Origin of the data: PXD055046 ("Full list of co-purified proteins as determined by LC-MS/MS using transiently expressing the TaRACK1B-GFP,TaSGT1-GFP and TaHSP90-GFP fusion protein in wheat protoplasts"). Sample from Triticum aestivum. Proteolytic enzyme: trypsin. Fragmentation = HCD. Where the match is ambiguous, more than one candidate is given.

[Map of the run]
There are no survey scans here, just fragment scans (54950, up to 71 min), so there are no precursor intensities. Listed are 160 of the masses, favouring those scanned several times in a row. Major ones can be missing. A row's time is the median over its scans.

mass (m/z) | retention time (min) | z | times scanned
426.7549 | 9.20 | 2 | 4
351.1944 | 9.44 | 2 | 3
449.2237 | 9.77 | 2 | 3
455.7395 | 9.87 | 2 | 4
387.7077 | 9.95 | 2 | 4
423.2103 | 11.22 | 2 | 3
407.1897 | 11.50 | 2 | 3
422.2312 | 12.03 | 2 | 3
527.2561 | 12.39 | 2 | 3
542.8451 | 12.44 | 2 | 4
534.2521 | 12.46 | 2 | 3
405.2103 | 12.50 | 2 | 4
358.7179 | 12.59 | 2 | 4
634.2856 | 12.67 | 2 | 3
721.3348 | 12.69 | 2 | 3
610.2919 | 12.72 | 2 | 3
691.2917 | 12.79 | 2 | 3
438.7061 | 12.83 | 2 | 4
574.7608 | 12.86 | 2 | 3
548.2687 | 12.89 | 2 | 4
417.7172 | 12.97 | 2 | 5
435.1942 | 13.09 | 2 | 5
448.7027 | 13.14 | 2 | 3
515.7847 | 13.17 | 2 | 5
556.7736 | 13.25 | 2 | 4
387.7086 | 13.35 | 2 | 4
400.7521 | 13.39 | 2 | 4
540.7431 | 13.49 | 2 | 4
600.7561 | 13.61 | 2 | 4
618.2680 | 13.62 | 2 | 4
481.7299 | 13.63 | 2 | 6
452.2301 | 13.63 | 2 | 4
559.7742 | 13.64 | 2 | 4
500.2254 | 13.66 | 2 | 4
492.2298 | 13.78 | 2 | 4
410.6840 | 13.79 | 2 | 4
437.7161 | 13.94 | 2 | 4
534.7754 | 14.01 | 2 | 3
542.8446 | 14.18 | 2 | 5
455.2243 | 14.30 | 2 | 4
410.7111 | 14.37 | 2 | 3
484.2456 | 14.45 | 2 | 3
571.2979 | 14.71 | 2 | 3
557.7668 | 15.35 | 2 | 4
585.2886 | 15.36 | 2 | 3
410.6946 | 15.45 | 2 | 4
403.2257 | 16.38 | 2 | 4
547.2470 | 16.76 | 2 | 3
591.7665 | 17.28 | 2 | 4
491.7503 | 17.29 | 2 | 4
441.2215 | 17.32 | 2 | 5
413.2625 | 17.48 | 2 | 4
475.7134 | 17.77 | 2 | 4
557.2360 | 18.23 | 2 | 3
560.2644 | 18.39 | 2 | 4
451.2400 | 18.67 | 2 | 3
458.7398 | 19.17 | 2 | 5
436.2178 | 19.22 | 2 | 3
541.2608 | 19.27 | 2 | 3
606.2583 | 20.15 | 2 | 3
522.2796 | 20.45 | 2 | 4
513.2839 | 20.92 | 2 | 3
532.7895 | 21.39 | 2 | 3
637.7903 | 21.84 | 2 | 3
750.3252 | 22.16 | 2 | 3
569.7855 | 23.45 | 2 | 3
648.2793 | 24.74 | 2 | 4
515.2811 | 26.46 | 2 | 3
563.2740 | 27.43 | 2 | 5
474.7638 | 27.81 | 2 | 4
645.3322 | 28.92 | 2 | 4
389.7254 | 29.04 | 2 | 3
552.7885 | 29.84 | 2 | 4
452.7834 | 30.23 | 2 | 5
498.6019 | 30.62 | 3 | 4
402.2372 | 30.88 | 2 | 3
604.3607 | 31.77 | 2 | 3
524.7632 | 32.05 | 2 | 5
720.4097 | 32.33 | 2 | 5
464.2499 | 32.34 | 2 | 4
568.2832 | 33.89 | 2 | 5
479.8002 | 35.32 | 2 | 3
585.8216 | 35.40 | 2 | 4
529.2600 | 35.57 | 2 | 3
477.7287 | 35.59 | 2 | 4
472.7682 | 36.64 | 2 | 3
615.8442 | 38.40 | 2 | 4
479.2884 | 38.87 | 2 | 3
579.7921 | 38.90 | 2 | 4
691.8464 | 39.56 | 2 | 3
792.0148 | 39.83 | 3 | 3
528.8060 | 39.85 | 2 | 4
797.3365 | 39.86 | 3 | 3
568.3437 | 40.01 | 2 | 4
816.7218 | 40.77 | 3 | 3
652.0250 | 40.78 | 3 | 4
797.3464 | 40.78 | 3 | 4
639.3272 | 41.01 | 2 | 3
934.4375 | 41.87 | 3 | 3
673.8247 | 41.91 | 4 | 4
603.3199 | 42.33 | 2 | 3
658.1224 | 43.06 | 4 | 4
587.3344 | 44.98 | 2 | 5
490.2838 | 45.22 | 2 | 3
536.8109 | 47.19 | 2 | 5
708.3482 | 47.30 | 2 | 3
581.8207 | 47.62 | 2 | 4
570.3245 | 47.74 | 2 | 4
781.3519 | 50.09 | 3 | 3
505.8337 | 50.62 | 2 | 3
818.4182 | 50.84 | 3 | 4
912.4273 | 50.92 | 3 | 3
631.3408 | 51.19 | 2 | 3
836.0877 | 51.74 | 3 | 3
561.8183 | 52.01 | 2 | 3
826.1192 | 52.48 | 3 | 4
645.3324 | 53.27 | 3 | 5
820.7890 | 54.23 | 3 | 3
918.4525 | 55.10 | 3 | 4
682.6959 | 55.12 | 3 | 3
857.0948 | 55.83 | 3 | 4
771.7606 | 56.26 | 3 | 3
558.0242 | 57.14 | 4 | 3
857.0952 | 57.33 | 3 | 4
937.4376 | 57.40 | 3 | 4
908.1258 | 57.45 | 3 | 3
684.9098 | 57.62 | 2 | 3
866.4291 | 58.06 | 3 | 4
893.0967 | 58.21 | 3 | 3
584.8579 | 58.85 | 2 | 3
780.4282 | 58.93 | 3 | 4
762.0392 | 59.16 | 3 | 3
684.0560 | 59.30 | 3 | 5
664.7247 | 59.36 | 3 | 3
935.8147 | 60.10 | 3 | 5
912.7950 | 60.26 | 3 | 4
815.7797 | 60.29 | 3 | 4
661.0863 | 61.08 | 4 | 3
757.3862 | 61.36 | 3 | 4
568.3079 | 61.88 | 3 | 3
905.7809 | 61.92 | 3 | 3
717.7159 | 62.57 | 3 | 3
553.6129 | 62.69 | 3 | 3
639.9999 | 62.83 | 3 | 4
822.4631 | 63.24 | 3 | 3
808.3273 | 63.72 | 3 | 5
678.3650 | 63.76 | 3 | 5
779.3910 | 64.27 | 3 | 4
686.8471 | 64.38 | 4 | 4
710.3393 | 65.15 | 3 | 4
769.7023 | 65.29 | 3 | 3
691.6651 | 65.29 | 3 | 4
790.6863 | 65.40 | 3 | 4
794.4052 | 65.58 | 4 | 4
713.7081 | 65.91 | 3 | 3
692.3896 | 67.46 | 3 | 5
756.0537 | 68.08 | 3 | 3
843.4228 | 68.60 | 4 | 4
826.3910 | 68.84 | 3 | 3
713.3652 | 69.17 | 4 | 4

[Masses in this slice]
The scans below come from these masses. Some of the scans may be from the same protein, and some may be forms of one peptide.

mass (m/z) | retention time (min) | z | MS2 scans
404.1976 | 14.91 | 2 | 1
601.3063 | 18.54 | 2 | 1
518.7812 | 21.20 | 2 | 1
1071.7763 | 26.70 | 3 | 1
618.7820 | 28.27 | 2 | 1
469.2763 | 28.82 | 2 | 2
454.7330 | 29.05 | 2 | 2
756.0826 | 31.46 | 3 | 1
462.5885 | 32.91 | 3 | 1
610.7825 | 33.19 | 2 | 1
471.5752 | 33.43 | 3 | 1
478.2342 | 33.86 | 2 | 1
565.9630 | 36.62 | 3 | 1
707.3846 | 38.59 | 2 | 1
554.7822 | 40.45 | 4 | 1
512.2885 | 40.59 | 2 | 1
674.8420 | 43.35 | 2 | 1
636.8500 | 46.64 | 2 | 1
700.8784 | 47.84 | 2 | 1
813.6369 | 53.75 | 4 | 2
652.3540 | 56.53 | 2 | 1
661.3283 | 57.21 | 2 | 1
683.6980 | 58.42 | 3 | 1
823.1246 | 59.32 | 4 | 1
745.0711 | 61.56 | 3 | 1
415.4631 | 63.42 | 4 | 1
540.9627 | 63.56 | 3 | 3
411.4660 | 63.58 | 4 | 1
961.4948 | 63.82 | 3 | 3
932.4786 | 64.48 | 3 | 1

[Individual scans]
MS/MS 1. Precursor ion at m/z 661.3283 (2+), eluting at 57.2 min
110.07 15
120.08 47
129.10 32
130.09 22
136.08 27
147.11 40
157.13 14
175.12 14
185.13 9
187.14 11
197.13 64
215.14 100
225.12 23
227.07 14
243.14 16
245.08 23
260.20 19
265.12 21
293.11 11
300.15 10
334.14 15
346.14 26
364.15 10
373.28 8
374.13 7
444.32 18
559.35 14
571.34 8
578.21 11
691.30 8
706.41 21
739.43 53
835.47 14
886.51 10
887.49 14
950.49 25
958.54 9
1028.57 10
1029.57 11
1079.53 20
Matched peaks: y1 = 147.11; y2 = 260.20; y3 = 373.28; y4 = 444.32; y5 = 559.35; y6 = 706.41; y7 = 835.47; y8 = 950.49; y9 = 1079.53; b2 = 243.14; y1-H2O = 129.10; y1-NH3 = 130.09; b2-H2O = 225.12; a2 = 215.14; int AL-CO = 157.13; int AL = 185.13; int ED-H2O = 227.07; int ED = 245.08; int DAL = 300.15; int FDA = 334.14; imm. F = 120.08
Rank 1: ELEDEFDALIK - 99%
From: 5'-nucleotidase (LOC123060885, A0A3B6EHR7)
Likely interfering peptide: EYAAFPAPWLR/2 at m/z 660.84, with y1 = 175.12; b2 = 293.11; b3 = 364.15; y4 = 571.34; y6 = 739.43; y9 = 1028.57

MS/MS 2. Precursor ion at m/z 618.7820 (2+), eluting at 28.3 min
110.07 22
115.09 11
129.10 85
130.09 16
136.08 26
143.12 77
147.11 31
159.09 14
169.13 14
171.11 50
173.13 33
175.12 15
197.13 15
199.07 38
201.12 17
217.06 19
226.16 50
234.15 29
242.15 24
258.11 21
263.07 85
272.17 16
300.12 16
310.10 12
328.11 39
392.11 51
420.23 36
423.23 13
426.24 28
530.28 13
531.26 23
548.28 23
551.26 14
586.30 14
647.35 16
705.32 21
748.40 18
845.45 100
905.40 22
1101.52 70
Matched peaks: y1 = 147.11; y2 = 234.15; y3 = 420.23; y4 = 548.28; y5 = 647.35; y6 = 748.40; y7 = 845.45; y7++ = 423.23; b2 = 263.07; b3 = 392.11; y1-H2O = 129.10; y1-NH3 = 130.09; y4-H2O = 530.28; y4-NH3 = 531.26; b2-CH4SO = 199.07; b3-CH4SO = 328.11; int PTVQ = 426.24; imm. W = 159.09
Rank 1: M[+15.9949]DEPTVQWSK - 99%
From: GTP-binding protein (GBP-1, A0A9R1G8Q7)

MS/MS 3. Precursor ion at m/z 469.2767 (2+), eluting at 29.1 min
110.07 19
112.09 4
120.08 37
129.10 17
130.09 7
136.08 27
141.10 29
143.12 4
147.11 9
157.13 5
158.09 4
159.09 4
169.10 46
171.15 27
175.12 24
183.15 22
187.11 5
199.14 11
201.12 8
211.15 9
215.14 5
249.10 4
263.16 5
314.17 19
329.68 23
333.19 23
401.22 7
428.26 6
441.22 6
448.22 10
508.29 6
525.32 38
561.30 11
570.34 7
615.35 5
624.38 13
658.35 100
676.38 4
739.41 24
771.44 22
Matched peaks: y1 = 175.12; y4 = 428.26; y5 = 525.32; y5++ = 263.16; y6 = 624.38; y7 = 739.41; b2 = 199.14; b3 = 314.17; y1-NH3 = 158.09; y5-NH3 = 508.29; a2 = 171.15; imm. R-NH3 = 112.09
Rank 1: VVDVPPVGR - 99%
From: GTP-binding protein (GBP-1, A0A9R1G8Q7)

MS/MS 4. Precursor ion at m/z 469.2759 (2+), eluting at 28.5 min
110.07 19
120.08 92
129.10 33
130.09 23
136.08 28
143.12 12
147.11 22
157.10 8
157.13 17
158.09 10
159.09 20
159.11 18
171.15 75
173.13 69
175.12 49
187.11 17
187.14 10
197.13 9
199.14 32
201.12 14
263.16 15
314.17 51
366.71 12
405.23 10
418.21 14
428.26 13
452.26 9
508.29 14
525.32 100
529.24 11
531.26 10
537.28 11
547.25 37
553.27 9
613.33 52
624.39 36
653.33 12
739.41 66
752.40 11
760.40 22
The same precursor as scan 3. Shared peaks include scan 3's b2, b3, y1, y4, y5, y5++, y6 and y7.
Matched peaks: y1 = 175.12; y4 = 428.26; y5 = 525.32; y5++ = 263.16; y6 = 624.39; y7 = 739.41; b2 = 199.14; b3 = 314.17; y1-NH3 = 158.09; y5-NH3 = 508.29; a2 = 171.15; int VG-CO = 129.10; int VG = 157.10; int VP = 197.13
Rank 1: VVDVPPVGR - 99%
From: GTP-binding protein (GBP-1, A0A9R1G8Q7)

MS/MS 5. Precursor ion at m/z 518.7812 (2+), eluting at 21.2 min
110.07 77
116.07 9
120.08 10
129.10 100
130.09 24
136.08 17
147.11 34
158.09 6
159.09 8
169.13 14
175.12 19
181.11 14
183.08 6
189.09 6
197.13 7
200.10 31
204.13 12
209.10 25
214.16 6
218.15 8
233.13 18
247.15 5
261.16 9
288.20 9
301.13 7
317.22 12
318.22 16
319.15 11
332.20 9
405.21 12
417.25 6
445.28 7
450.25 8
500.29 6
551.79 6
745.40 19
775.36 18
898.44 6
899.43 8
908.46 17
Matched peaks: y1 = 147.11; y2 = 218.15; y3 = 332.20; y4 = 445.28; y7 = 745.40; y8 = 908.46; y1-H2O = 129.10; y1-NH3 = 130.09; int GGW = 301.13; imm. Y = 136.08; imm. W = 159.09
Rank 1: KYGGWLNAK - 99%
From: 4-hydroxy-7-methoxy-3-oxo-3,4-dihydro-2H-1,4-benzoxazin-2-yl glucosidebeta-D-glucosidase (CFC21_053482, A0A9R1K809)

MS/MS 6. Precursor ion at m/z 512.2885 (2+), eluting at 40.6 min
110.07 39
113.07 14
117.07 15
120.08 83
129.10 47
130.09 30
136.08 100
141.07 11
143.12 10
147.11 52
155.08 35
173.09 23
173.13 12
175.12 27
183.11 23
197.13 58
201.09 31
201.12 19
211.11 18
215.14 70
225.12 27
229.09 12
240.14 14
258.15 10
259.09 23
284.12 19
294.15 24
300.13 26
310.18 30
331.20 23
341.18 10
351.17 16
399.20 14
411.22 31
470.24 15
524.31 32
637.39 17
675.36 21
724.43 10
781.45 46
Matched peaks: y1 = 147.11; y2 = 310.18; y3 = 411.22; y4 = 524.31; y5 = 637.39; y6 = 724.43; y7 = 781.45; y1-H2O = 129.10; y1-NH3 = 130.09; b2-H2O = 225.12; a2 = 215.14; int LGS-H2O = 240.14; int LGS = 258.15; imm. Y = 136.08
Rank 1: ELGSILTYK - 99%
From: NAD(P)-binding domain-containing protein (CAMPLR22A2D_LOCUS1157, A0A9R1EPS5)

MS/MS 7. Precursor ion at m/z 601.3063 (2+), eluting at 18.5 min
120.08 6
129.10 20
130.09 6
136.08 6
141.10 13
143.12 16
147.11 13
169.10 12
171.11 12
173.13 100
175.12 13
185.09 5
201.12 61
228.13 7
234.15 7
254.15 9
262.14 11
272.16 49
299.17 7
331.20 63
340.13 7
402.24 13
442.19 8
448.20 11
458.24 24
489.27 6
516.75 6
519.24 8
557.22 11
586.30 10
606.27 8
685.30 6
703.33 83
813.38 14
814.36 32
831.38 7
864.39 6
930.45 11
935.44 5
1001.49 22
Matched peaks: y1 = 147.11; y2 = 262.14; y4 = 448.20; y5 = 519.24; y6 = 606.27; y7 = 703.33; y8 = 831.38; y9 = 930.45; y10 = 1001.49; b2 = 201.12; b3 = 272.16; y1-H2O = 129.10; y1-NH3 = 130.09; y8-H2O = 813.38; y8-NH3 = 814.36; b3-H2O = 254.15; a2 = 173.13; int VA-CO = 143.12; int VA = 171.11; int PS = 185.09; int VQ = 228.13; int AVQ = 299.17; int PSAGE = 442.19; int PSAGED = 557.22
Rank 1: TVAVQPSAGEDK - 99%
From: Ribosomal eL28/Mak16 domain-containing protein (LOC123065360, A0A3B5Y651)

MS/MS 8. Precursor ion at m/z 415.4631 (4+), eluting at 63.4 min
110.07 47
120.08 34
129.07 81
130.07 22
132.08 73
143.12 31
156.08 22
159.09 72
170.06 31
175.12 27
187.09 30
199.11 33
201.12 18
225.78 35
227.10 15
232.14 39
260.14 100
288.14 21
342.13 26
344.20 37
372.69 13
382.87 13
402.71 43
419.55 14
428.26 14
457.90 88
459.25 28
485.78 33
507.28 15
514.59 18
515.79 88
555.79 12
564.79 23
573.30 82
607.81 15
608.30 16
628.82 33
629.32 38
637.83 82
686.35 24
Matched peaks: no assignments
Rank 1: unidentified

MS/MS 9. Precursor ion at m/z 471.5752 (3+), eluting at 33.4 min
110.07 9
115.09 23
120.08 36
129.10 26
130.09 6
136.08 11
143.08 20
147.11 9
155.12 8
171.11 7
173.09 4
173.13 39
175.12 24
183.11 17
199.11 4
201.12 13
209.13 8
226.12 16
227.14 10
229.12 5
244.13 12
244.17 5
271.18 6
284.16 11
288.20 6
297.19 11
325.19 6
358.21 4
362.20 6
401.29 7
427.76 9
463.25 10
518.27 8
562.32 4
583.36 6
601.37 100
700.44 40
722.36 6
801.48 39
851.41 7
Matched peaks: y1 = 147.11; y4 = 362.20; y5 = 463.25; y6 = 562.32; b4 = 518.27; b6 = 722.36; b7 = 851.41; y1-H2O = 129.10; y1-NH3 = 130.09; y2-NH3 = 201.12; y4-NH3++ = 173.09; b2-NH3++ = 120.08
Rank 1: VRDFFGEVTSGAK - 95%
From: Protein HHL1, chloroplastic (LOC123137376, A0A3B6PNP9)

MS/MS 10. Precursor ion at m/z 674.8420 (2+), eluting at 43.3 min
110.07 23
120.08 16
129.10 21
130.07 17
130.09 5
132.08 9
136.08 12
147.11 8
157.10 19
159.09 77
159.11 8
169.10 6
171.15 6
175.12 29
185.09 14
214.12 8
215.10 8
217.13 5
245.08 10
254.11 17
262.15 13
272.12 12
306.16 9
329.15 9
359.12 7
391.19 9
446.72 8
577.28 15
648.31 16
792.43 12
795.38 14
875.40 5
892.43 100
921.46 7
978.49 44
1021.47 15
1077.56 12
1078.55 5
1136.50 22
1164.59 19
Matched peaks: y1 = 175.12; y6 = 792.43; y8 = 978.49; y9 = 1077.56; y10 = 1164.59; b2 = 185.09; b3 = 272.12; b3-H2O = 254.11; a2 = 157.10; imm. F = 120.08
Rank 1: SPSVGEFELVER - 99%
From: Plant intracellular Ras-group-related LRR protein 3 (CFC21_017650, A0A9R1J2Q9)
Likely interfering peptide: GGVDEPFAWESR/2 at m/z 675.31, with b3 = 214.12; y2 = 262.15; b4 = 329.15; y3 = 391.19; y4 = 577.28; y5 = 648.31; y6 = 795.38; y7 = 892.43; y8 = 1021.47; y9 = 1136.50

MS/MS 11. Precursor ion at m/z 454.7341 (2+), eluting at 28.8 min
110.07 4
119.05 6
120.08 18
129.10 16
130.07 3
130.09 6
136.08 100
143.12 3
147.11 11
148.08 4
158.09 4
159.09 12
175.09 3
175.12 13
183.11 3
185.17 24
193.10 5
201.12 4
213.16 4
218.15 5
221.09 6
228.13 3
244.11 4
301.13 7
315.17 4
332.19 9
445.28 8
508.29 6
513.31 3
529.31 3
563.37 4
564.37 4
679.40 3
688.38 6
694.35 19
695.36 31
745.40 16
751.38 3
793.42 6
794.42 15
Compared with scan 5, the neutral mass is about 128.09 Da lighter. The peaks in common include that scan's y1, y2, y3, y4 and y7.
Matched peaks: y1 = 147.11; y2 = 218.15; y3 = 332.19; y4 = 445.28; y6 = 688.38; y7 = 745.40; b2 = 221.09; y1-H2O = 129.10; y1-NH3 = 130.09; y2-NH3 = 201.12; y3-NH3 = 315.17; a2 = 193.10; int LN = 228.13; int GW = 244.11; int GGW = 301.13; imm. Y = 136.08; imm. W = 159.09
Rank 1: YGGWLNAK - 99%
From: 4-hydroxy-7-methoxy-3-oxo-3,4-dihydro-2H-1,4-benzoxazin-2-yl glucosidebeta-D-glucosidase (CFC21_053482, A0A9R1K809)

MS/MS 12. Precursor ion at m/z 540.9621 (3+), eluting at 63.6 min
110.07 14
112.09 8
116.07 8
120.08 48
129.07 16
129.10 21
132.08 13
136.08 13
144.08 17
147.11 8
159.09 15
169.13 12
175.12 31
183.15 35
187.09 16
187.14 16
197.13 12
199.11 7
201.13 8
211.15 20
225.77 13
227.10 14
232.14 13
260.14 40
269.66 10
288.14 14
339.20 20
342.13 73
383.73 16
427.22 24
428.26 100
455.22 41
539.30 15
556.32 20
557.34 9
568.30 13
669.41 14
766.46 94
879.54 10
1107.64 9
Matched peaks: y1 = 175.12; y2 = 232.14; y4 = 428.26; y5 = 556.32; y6 = 669.41; y7 = 766.46; y7++ = 383.73; y8 = 879.54; b2 = 288.14; y5-NH3 = 539.30; a2 = 260.14; int PV-CO = 169.13; int LP-CO = 183.15; int PV = 197.13; int PE-CO = 199.11; int LP = 211.15; int PE = 227.10; int PLQ = 339.20; int PED = 342.13; int PEDI = 455.22; int PEDIL = 568.30; imm. R-NH3 = 112.09; imm. W = 159.09
Rank 1: TWPEDILPLQPVGR - 65% / TWPEDIIPLQPVGR - 30%
I/L variants: identical fragment masses.

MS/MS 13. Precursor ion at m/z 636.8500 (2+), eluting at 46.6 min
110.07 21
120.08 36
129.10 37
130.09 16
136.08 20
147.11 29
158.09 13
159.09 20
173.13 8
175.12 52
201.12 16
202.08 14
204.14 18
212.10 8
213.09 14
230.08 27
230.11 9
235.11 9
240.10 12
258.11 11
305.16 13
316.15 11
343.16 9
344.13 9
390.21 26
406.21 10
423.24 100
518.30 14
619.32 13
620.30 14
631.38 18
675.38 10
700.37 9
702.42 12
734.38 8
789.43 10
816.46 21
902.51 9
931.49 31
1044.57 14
Matched peaks: y1 = 147.11; y2 = 204.14; y3 = 390.21; y6 = 675.38; y7 = 789.43; y8 = 902.51; b2 = 258.11; y1-H2O = 129.10; y1-NH3 = 130.09; b2-H2O = 240.10; a2 = 230.11; imm. W = 159.09
Rank 1: QEILNATIWGK - 99%
From: DNA-directed RNA polymerase subunit beta (rpoB, Q9XPS7)

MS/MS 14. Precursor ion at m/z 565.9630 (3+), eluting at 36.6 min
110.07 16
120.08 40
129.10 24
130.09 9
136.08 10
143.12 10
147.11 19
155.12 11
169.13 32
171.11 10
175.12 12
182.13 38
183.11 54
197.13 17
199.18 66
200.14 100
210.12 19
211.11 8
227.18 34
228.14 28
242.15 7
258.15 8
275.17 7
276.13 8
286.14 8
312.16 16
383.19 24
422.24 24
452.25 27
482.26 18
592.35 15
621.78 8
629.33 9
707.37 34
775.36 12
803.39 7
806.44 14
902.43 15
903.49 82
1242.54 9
Matched peaks: y1 = 147.11; y10 = 1242.54; y10++ = 621.78; b2 = 227.18; y1-H2O = 129.10; y1-NH3 = 130.09; a2 = 199.18; imm. H = 110.07; imm. Y = 136.08
Rank 1: LLLITNSDYHYTNK at M+1 - 60%
From: 5'-nucleotidase (LOC123060885, A0A3B6EHR7), if the peptide is right

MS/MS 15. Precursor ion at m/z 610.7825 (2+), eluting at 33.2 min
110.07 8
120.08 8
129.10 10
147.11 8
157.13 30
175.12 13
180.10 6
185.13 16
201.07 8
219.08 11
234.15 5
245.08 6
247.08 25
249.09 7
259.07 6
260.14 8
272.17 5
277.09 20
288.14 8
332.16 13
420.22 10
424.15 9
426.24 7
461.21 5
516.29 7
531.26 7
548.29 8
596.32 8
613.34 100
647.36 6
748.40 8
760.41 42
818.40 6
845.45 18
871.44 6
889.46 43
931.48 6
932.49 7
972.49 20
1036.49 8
Compared with scan 2, the neutral mass is about 16.00 Da lighter. Shared peaks include scan 2's y1, y2, y3, y4, y5, y6 and y7. Shifted by that mass: that scan's b2 to 247.08.
Matched peaks: y1 = 147.11; y2 = 234.15; y3 = 420.22; y4 = 548.29; y5 = 647.36; y6 = 748.40; y7 = 845.45; b2 = 247.08; y1-H2O = 129.10; y4-NH3 = 531.26; a2 = 219.08
Rank 1: MDEPTVQWSK - 99%
From: GTP-binding protein (GBP-1, A0A9R1G8Q7)

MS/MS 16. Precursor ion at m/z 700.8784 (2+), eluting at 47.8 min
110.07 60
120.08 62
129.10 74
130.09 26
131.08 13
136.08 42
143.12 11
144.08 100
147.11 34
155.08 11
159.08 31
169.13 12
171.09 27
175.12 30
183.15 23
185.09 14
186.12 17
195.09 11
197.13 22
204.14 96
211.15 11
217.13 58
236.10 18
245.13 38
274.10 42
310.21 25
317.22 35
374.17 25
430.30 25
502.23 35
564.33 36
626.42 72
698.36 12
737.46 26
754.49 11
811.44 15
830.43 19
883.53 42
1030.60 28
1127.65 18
Matched peaks: y1 = 147.11; y2 = 204.14; y3 = 317.22; y4 = 430.30; y6 = 626.42; y7 = 754.49; y8 = 883.53; y9 = 1030.60; y10 = 1127.65; y10++ = 564.33; b2 = 159.08; b3 = 274.10; y1-H2O = 129.10; y1-NH3 = 130.09; y2-H2O = 186.12; y7-NH3 = 737.46; a2 = 131.08; int PV-CO = 169.13; int PV = 197.13; int PF-CO = 217.13; int PF = 245.13; int PVL = 310.21; int PFE = 374.17; int PFEQ = 502.23; imm. F = 120.08
Rank 1: TGDPFEQPVLIGK - 90%
From: DNA-directed RNA polymerase subunit beta (rpoB, Q9XPS7)

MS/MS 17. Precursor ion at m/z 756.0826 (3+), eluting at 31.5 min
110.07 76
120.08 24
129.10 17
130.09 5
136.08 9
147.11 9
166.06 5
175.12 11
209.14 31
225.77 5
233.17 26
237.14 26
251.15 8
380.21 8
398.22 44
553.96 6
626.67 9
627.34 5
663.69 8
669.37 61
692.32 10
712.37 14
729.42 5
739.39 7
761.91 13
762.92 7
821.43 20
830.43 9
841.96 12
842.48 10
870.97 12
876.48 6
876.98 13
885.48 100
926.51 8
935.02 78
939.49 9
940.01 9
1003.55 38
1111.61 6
Matched peaks: y1 = 147.11; y7 = 729.42; y10 = 1111.61; y14++ = 762.92; y16++ = 841.96; y17++ = 885.48; y18++ = 935.02; y19++ = 1003.55; y19+++ = 669.37; b3 = 398.22; y1-H2O = 129.10; y1-NH3 = 130.09; y17-H2O++ = 876.48; y17-NH3++ = 876.98; y18-NH3++ = 926.51; b3-H2O = 380.21; a2 = 233.17; int HV-CO = 209.14; int HV = 237.14; int IH = 251.15; imm. H = 110.07; imm. F = 120.08
Rank 1: FIHVSSAGVTRPERPGLDLSK - 45% / FIHVSSAGVTRPERPGIDLSK - 45%
I/L variants: identical fragment masses.
From: a variant or close relative of NAD(P)-binding domain-containing protein (CAMPLR22A2D_LOCUS1157, A0A9R1EPS5)

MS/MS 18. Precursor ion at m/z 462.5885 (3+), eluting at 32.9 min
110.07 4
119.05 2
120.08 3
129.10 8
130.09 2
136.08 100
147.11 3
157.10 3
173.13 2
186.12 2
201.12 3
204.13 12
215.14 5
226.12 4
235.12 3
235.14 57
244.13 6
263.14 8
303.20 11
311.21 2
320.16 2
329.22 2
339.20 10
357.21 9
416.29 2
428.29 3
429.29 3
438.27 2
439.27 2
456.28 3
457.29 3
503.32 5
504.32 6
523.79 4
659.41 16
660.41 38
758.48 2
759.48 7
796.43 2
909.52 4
Matched peaks: y6 = 796.43; y7 = 909.52; y8++ = 523.79; a2 = 215.14; imm. H = 110.07
Rank 1: EIPHLEEHLLR - 80%
From: DNA-directed RNA polymerase subunit beta (rpoB, Q9XPS7), if the peptide is right
Likely interfering peptide: YVGVSLVGK/2 at m/z 461.27, with y1 = 147.11; y2 = 204.13; b2 = 263.14; y3 = 303.20; b3 = 320.16; y5 = 503.32; y7 = 659.41; y8 = 758.48

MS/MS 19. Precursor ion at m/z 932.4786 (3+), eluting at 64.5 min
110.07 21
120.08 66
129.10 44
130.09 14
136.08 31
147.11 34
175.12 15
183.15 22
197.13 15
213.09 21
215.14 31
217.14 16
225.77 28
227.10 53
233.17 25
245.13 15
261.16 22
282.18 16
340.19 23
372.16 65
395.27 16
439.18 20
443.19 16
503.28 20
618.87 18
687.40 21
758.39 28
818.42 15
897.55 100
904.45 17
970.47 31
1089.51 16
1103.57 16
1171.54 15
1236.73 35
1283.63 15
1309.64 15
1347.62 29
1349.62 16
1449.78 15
Matched peaks: y1 = 147.11; y4 = 503.28; y6 = 687.40; y8 = 897.55; y11 = 1236.73; y11++ = 618.87; b11 = 1347.62; y1-H2O = 129.10; y1-NH3 = 130.09; b3-H2O = 372.16; b4-H2O = 443.19; b11-CH4SO = 1283.63; a2 = 215.14; int PD = 213.09; int EP = 227.10; int PLA = 282.18; int PEL = 340.19; int LPLA = 395.27; int EPDP = 439.18; int PERFVE = 758.39; imm. F = 120.08
Rank 1: EIM[+15.9949]AEPERFVEPDPELPLALLDQK - 90%
From: 5'-nucleotidase (LOC123060885, A0A3B6EHR7)

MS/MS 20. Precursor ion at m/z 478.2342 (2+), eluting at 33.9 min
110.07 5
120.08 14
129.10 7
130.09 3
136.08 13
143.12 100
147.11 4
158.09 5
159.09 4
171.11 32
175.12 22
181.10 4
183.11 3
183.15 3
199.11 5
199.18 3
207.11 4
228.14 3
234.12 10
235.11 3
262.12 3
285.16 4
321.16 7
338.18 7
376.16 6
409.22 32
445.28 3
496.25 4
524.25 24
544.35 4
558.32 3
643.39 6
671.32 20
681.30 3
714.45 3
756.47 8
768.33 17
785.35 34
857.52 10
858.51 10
Matched peaks: y1 = 175.12; y2 = 338.18; y3 = 409.22; y4 = 524.25; y5 = 671.32; b2 = 171.11; b3 = 285.16; y1-NH3 = 158.09; y2-NH3 = 321.16; y6-NH3 = 768.33; a2 = 143.12; int LN = 228.14; int NF-CO = 234.12; int NF = 262.12; imm. F = 120.08; imm. Y = 136.08
Rank 1: GLNFDAYR - 99%
From: 4-hydroxy-7-methoxy-3-oxo-3,4-dihydro-2H-1,4-benzoxazin-2-yl glucosidebeta-D-glucosidase (CFC21_053482, A0A9R1K809)

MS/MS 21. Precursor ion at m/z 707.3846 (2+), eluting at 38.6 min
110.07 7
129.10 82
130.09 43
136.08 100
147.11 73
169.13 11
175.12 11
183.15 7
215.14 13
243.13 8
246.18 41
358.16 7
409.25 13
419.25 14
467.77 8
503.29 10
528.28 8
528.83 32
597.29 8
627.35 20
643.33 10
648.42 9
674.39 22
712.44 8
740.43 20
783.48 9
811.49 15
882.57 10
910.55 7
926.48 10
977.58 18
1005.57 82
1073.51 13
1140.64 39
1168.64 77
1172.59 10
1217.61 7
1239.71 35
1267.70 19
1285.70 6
Matched peaks: y1 = 147.11; y5 = 597.29; y9 = 1073.51; y10 = 1172.59; b7++ = 409.25; y1-H2O = 129.10; y1-NH3 = 130.09; imm. Y = 136.08
Rank 1: KLVFSELYEASK - 90%
From: DNA-directed RNA polymerase subunit beta (rpoB, Q9XPS7)

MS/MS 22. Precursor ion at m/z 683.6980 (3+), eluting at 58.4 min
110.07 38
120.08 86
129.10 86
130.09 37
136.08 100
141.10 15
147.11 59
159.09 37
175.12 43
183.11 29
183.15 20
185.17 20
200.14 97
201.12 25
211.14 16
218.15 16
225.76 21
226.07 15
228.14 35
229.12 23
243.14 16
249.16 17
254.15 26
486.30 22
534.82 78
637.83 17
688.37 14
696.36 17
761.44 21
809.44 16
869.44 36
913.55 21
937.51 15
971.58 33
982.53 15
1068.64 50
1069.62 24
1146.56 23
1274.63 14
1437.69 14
Matched peaks: y1 = 147.11; y2 = 218.15; y10 = 1146.56; y11 = 1274.63; y11++ = 637.83; y12 = 1437.69; b2 = 228.14; y1-H2O = 129.10; y1-NH3 = 130.09; y2-NH3 = 201.12; a2 = 200.14; imm. Y = 136.08
Rank 1: NLATVIYKDEDDIIDLAK - 90%
From: Protein HHL1, chloroplastic (LOC123137376, A0A3B6PNP9)
Likely interfering peptide: KFETLSYLPPLSTEALLK/3 at m/z 684.06, with y7 = 761.44; b7 = 869.44; y9 = 971.58; y10 = 1068.64

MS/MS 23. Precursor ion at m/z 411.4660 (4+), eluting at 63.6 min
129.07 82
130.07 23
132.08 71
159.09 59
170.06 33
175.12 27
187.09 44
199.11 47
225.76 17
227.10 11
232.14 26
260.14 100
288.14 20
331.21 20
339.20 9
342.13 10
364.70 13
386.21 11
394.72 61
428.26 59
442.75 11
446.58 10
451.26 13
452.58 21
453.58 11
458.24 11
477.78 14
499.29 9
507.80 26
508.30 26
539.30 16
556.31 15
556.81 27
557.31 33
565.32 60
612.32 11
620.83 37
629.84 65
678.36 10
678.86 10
Matched peaks: no assignments
Rank 1: no reliable match

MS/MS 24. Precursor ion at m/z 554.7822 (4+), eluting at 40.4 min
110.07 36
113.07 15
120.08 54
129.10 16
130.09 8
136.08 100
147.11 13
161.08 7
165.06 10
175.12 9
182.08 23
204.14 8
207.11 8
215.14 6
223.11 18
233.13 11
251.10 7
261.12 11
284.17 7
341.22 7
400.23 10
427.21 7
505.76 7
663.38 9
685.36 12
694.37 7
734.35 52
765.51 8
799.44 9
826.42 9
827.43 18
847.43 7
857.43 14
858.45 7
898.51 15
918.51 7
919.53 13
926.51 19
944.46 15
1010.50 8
Matched peaks: y1 = 147.11; y2 = 284.17; y8 = 1010.50; y8++ = 505.76; y11++ = 685.36; b6 = 734.35; b7 = 847.43; y1-H2O = 129.10; y1-NH3 = 130.09; int PY-CO = 233.13; int PY = 261.12; imm. H = 110.07; imm. F = 120.08; imm. Y = 136.08
Rank 1: YRELGDLPYVHEEAIFHK - 90%
From: Intron-binding protein aquarius (LOC123085945, A0A3B6HRU8)

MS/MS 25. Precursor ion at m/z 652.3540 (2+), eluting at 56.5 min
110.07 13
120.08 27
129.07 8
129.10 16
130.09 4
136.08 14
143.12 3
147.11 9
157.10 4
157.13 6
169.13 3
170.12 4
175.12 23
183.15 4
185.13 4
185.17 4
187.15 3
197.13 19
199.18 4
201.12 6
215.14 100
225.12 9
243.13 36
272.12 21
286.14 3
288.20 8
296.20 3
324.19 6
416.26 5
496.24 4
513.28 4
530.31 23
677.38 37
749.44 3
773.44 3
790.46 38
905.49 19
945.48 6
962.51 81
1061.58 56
Matched peaks: y1 = 175.12; y2 = 288.20; y3 = 416.26; y4 = 530.31; y5 = 677.38; y6 = 790.46; y7 = 905.49; y8 = 962.51; y9 = 1061.58; b2 = 243.13; y4-NH3 = 513.28; y6-NH3 = 773.44; y8-NH3 = 945.48; b2-H2O = 225.12; b3-H2O = 324.19; b5-H2O = 496.24; a2 = 215.14; int VG-CO = 129.10; int VG = 157.10; int VGD = 272.12; int GDL = 286.14; imm. F = 120.08
Rank 1: EIVGDLFNQLR - 99%
From: 5'-nucleotidase (LOC123060885, A0A3B6EHR7)

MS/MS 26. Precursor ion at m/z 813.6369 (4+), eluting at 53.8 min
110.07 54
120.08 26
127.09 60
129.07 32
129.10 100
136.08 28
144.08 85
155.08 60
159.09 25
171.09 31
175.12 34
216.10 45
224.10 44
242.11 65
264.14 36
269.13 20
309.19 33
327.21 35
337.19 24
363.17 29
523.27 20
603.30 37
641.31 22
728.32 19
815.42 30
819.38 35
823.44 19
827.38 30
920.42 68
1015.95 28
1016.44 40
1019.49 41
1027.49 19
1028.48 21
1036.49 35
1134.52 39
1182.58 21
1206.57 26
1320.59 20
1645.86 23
Matched peaks: y1 = 175.12; y4 = 603.30; y6 = 819.38; y7 = 920.42; y8 = 1019.49; y9 = 1134.52; b2 = 155.08; b3 = 242.11; b3-H2O = 224.10; b4-H2O = 337.19; b5-H2O = 523.27; a2 = 127.09; int AG = 129.07; int PGN = 269.13; imm. H = 110.07; imm. F = 120.08; imm. Y = 136.08; imm. W = 159.09
Rank 1: GPSIWDAFAHVPGNIAGNQNADVTTDQYHR - 90%
From: 4-hydroxy-7-methoxy-3-oxo-3,4-dihydro-2H-1,4-benzoxazin-2-yl glucosidebeta-D-glucosidase (CFC21_053482, A0A9R1K809)

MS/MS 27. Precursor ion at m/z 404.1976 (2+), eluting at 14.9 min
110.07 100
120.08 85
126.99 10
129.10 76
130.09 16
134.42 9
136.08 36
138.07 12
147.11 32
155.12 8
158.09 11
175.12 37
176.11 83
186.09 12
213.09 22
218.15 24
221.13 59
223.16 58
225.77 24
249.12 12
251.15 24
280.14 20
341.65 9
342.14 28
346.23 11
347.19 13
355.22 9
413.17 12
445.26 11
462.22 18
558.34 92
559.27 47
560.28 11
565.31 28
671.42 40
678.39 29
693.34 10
Matched peaks: y1 = 147.11; y2 = 218.15; y3 = 347.19; y4 = 462.22; y5 = 559.27; y5++ = 280.14; b2 = 249.12; y1-H2O = 129.10; y1-NH3 = 130.09; a2 = 221.13; int PDEA = 413.17; imm. F = 120.08
Rank 1: FTPDEAK - 99%
From: 4-hydroxy-7-methoxy-3-oxo-3,4-dihydro-2H-1,4-benzoxazin-2-yl glucosidebeta-D-glucosidase (CFC21_053482, A0A9R1K809)

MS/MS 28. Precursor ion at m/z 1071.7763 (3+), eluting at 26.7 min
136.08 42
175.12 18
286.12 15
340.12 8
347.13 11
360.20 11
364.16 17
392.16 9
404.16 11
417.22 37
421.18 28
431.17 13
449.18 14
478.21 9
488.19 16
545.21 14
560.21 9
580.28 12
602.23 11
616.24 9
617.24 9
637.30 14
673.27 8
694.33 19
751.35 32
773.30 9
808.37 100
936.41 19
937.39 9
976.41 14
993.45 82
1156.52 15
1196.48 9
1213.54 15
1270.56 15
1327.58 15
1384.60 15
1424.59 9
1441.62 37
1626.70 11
Matched peaks: y1 = 175.12; y3 = 360.20; y4 = 417.22; y5 = 580.28; y6 = 637.30; y7 = 694.33; y8 = 751.35; y9 = 808.37; y11 = 993.45; y12 = 1156.52; y13 = 1213.54; y14 = 1270.56; y15 = 1327.58; y16 = 1384.60; y17 = 1441.62; y19 = 1626.70; b5 = 286.12; b6 = 449.18; b16 = 1196.48; y11-NH3 = 976.41; y17-NH3 = 1424.59; b6-H2O = 431.17; b7-H2O = 488.19; b8-H2O = 545.21; b9-H2O = 602.23; b12-H2O = 773.30; a6 = 421.18; imm. Y = 136.08
Rank 1: GGGGGYGGGGGGYGGQGGGGYGQGGGGGYGQGGGGYGGQR - 99%
From: RRM domain-containing protein (LOC123102010, A0A3B6KAJ8)

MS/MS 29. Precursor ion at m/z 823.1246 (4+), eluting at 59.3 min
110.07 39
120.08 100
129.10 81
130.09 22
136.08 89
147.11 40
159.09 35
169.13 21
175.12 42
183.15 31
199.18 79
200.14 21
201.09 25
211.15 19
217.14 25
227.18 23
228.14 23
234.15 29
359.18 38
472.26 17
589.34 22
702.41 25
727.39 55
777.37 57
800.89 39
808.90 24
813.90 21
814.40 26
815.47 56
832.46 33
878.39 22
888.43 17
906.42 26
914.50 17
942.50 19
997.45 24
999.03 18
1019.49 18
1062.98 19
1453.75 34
Matched peaks: no assignments
Rank 1: no reliable match

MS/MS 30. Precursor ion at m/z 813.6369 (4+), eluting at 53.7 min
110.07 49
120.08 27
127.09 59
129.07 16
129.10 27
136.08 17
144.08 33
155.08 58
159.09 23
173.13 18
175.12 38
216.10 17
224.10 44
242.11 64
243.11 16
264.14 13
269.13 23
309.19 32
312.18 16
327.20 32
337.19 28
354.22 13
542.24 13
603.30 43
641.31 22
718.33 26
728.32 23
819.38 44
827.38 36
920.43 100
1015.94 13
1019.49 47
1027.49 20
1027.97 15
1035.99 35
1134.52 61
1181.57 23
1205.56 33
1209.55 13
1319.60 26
The same precursor as scan 26 and at about the same time. Recurring here: scan 26's b2, b3, y1, y4, y6, y7, y8 and y9.
Matched peaks: y1 = 175.12; y2 = 312.18; y4 = 603.30; y5 = 718.33; y6 = 819.38; y7 = 920.43; y8 = 1019.49; y9 = 1134.52; y10 = 1205.56; y11 = 1319.60; y19++ = 1035.99; b2 = 155.08; b3 = 242.11; b11 = 1181.57; b3-H2O = 224.10; b4-H2O = 337.19; a2 = 127.09; int AG = 129.07; int NQ = 243.11; int PGN = 269.13; imm. H = 110.07; imm. F = 120.08; imm. Y = 136.08; imm. W = 159.09
Rank 1: GPSIWDAFAHVPGNIAGNQNADVTTDQYHR - 90%
From: 4-hydroxy-7-methoxy-3-oxo-3,4-dihydro-2H-1,4-benzoxazin-2-yl glucosidebeta-D-glucosidase (CFC21_053482, A0A9R1K809)

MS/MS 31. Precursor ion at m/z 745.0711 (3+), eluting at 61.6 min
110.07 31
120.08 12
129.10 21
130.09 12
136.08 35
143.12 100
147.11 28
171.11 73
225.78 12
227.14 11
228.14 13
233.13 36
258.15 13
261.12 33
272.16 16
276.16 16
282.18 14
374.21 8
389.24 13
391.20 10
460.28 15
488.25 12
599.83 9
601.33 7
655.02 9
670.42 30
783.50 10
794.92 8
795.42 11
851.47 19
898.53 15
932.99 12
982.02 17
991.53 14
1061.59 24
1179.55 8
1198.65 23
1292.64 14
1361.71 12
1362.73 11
Matched peaks: y1 = 147.11; y2 = 276.16; y3 = 389.24; y4 = 460.28; y6 = 670.42; y7 = 783.50; y8 = 898.53; y9 = 1061.59; y10 = 1198.65; y10++ = 599.83; y11 = 1361.71; y13++ = 794.92; y14++ = 851.47; y15++ = 932.99; b2 = 171.11; b3 = 272.16; y1-H2O = 129.10; y1-NH3 = 130.09; y2-H2O = 258.15; a2 = 143.12; int IN = 228.14; int PY-CO = 233.13; int PY = 261.12; int PLA = 282.18; int PYI = 374.21; int YIN = 391.20; int PYIN = 488.25; int PYINL = 601.33; imm. H = 110.07; imm. Y = 136.08; y13++ iso1 = 795.42
Rank 1: GITPYINLYHYDLPLALEK - 99%
From: 4-hydroxy-7-methoxy-3-oxo-3,4-dihydro-2H-1,4-benzoxazin-2-yl glucosidebeta-D-glucosidase (CFC21_053482, A0A9R1K809)

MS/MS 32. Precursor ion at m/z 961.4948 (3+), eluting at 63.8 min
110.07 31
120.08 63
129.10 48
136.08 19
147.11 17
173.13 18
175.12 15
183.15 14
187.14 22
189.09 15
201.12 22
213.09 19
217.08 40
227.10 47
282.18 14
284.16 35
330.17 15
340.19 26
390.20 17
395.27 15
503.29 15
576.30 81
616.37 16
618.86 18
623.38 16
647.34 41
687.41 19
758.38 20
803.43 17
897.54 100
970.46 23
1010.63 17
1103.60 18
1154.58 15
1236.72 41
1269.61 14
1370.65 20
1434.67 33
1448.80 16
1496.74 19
Against scan 19, the neutral mass is about 87.05 Da heavier. The peaks in common include that scan's y1, y4, y6, y8, y11 and y11++. Moved by the same mass: that scan's b11 to 1434.67 (b12 here).
Matched peaks: y1 = 147.11; y3 = 390.20; y4 = 503.29; y5 = 616.37; y6 = 687.41; y8 = 897.54; y9 = 1010.63; y11 = 1236.72; y11++ = 618.86; y13 = 1448.80; y19++ = 1103.60; b2 = 217.08; b3 = 330.17; b12 = 1434.67; y1-H2O = 129.10; a2 = 189.09; int PD = 213.09; int EP = 227.10; int PLA = 282.18; int PEL = 340.19; int LPLA = 395.27; int PLALLD = 623.38; imm. F = 120.08
Rank 1: SEIM[+15.9949]AEPERFVEPDPELPLALLDQK - 90%
From: 5'-nucleotidase (LOC123060885, A0A3B6EHR7)

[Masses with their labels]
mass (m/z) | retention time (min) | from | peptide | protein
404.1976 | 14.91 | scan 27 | FTPDEAK | 4-hydroxy-7-methoxy-3-oxo-3,4-dihydro-2H-1,4-benzoxazin-2-yl glucosidebeta-D-glucosidase (A0A9R1K809)
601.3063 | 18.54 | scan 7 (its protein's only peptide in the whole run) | TVAVQPSAGEDK | Ribosomal eL28/Mak16 domain-containing protein (A0A3B5Y651) (rests on one peptide)
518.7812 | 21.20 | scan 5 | KYGGWLNAK | 4-hydroxy-7-methoxy-3-oxo-3,4-dihydro-2H-1,4-benzoxazin-2-yl glucosidebeta-D-glucosidase (A0A9R1K809)
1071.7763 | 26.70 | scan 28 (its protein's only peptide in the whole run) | GGGGGYGGGGGGYGGQGGGGYGQGGGGGYGQGGGGYGGQR | RRM domain-containing protein (A0A3B6KAJ8) (rests on one peptide)
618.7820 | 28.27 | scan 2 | M[+15.9949]DEPTVQWSK | GBP-1
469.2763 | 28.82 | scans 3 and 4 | VVDVPPVGR | GBP-1
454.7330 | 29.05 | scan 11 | YGGWLNAK | 4-hydroxy-7-methoxy-3-oxo-3,4-dihydro-2H-1,4-benzoxazin-2-yl glucosidebeta-D-glucosidase (A0A9R1K809)
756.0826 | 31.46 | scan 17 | FIHVSSAGVTRPERPGLDLSK (I or L uncertain) | a variant or close relative of NAD(P)-binding domain-containing protein (A0A9R1EPS5)
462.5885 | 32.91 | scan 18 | EIPHLEEHLLR (uncertain) | rpoB, if the peptide is right
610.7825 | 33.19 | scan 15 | MDEPTVQWSK | GBP-1
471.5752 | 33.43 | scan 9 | VRDFFGEVTSGAK | Protein HHL1, chloroplastic (A0A3B6PNP9)
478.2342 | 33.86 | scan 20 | GLNFDAYR | 4-hydroxy-7-methoxy-3-oxo-3,4-dihydro-2H-1,4-benzoxazin-2-yl glucosidebeta-D-glucosidase (A0A9R1K809)
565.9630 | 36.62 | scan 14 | LLLITNSDYHYTNK at M+1 (uncertain) | 5'-nucleotidase (A0A3B6EHR7), if the peptide is right
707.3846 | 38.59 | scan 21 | KLVFSELYEASK | rpoB
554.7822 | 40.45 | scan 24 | YRELGDLPYVHEEAIFHK | Intron-binding protein aquarius (A0A3B6HRU8)
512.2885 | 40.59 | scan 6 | ELGSILTYK | NAD(P)-binding domain-containing protein (A0A9R1EPS5)
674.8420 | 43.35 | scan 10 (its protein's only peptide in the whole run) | SPSVGEFELVER | Plant intracellular Ras-group-related LRR protein 3 (A0A9R1J2Q9) (rests on one peptide)
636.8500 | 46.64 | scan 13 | QEILNATIWGK | rpoB
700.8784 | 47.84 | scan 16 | TGDPFEQPVLIGK | rpoB
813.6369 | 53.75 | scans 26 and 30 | GPSIWDAFAHVPGNIAGNQNADVTTDQYHR | 4-hydroxy-7-methoxy-3-oxo-3,4-dihydro-2H-1,4-benzoxazin-2-yl glucosidebeta-D-glucosidase (A0A9R1K809)
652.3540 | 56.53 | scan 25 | EIVGDLFNQLR | 5'-nucleotidase (A0A3B6EHR7)
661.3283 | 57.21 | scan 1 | ELEDEFDALIK | 5'-nucleotidase (A0A3B6EHR7)
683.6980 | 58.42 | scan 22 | NLATVIYKDEDDIIDLAK | Protein HHL1, chloroplastic (A0A3B6PNP9)
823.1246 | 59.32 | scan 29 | unknown | -
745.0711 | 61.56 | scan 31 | GITPYINLYHYDLPLALEK | 4-hydroxy-7-methoxy-3-oxo-3,4-dihydro-2H-1,4-benzoxazin-2-yl glucosidebeta-D-glucosidase (A0A9R1K809)
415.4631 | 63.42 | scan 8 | unknown | -
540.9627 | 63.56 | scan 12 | TWPEDILPLQPVGR (I or L uncertain) | -
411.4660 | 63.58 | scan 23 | unknown | -
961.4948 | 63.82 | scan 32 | SEIM[+15.9949]AEPERFVEPDPELPLALLDQK | 5'-nucleotidase (A0A3B6EHR7)
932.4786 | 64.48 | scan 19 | EIM[+15.9949]AEPERFVEPDPELPLALLDQK | 5'-nucleotidase (A0A3B6EHR7)

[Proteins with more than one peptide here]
- Scans 1, 19, 25 and 32: 4 peptides of 5'-nucleotidase (LOC123060885, A0A3B6EHR7). These scans cover residues 326-350, 477-487 and 503-513 of its 630 residues. Scan 14 may belong here too.
- Scans 2, 3, 4 and 15: 2 peptides of GTP-binding protein (GBP-1, A0A9R1G8Q7). These scans cover residues 240-249 and 520-528 of its 533 residues.
- Scans 5, 11, 20, 26, 27, 30 and 31: 6 peptides of 4-hydroxy-7-methoxy-3-oxo-3,4-dihydro-2H-1,4-benzoxazin-2-yl glucosidebeta-D-glucosidase (CFC21_053482, A0A9R1K809). These scans cover residues 78-107, 117-124, 159-186 and 333-339 of its 516 residues.
- Scans 6 and 17: 2 peptides of NAD(P)-binding domain-containing protein (CAMPLR22A2D_LOCUS1157, A0A9R1EPS5) or of its close relatives.
- Scans 9 and 22: 2 peptides of Protein HHL1, chloroplastic (LOC123137376, A0A3B6PNP9). These scans cover residues 128-145 and 194-206 of its 256 residues.
- Scans 13, 16 and 21: 3 peptides of DNA-directed RNA polymerase subunit beta (rpoB, Q9XPS7). These scans cover residues 904-915, 938-950 and 1023-1033 of its 1076 residues. Scan 18 may belong here too.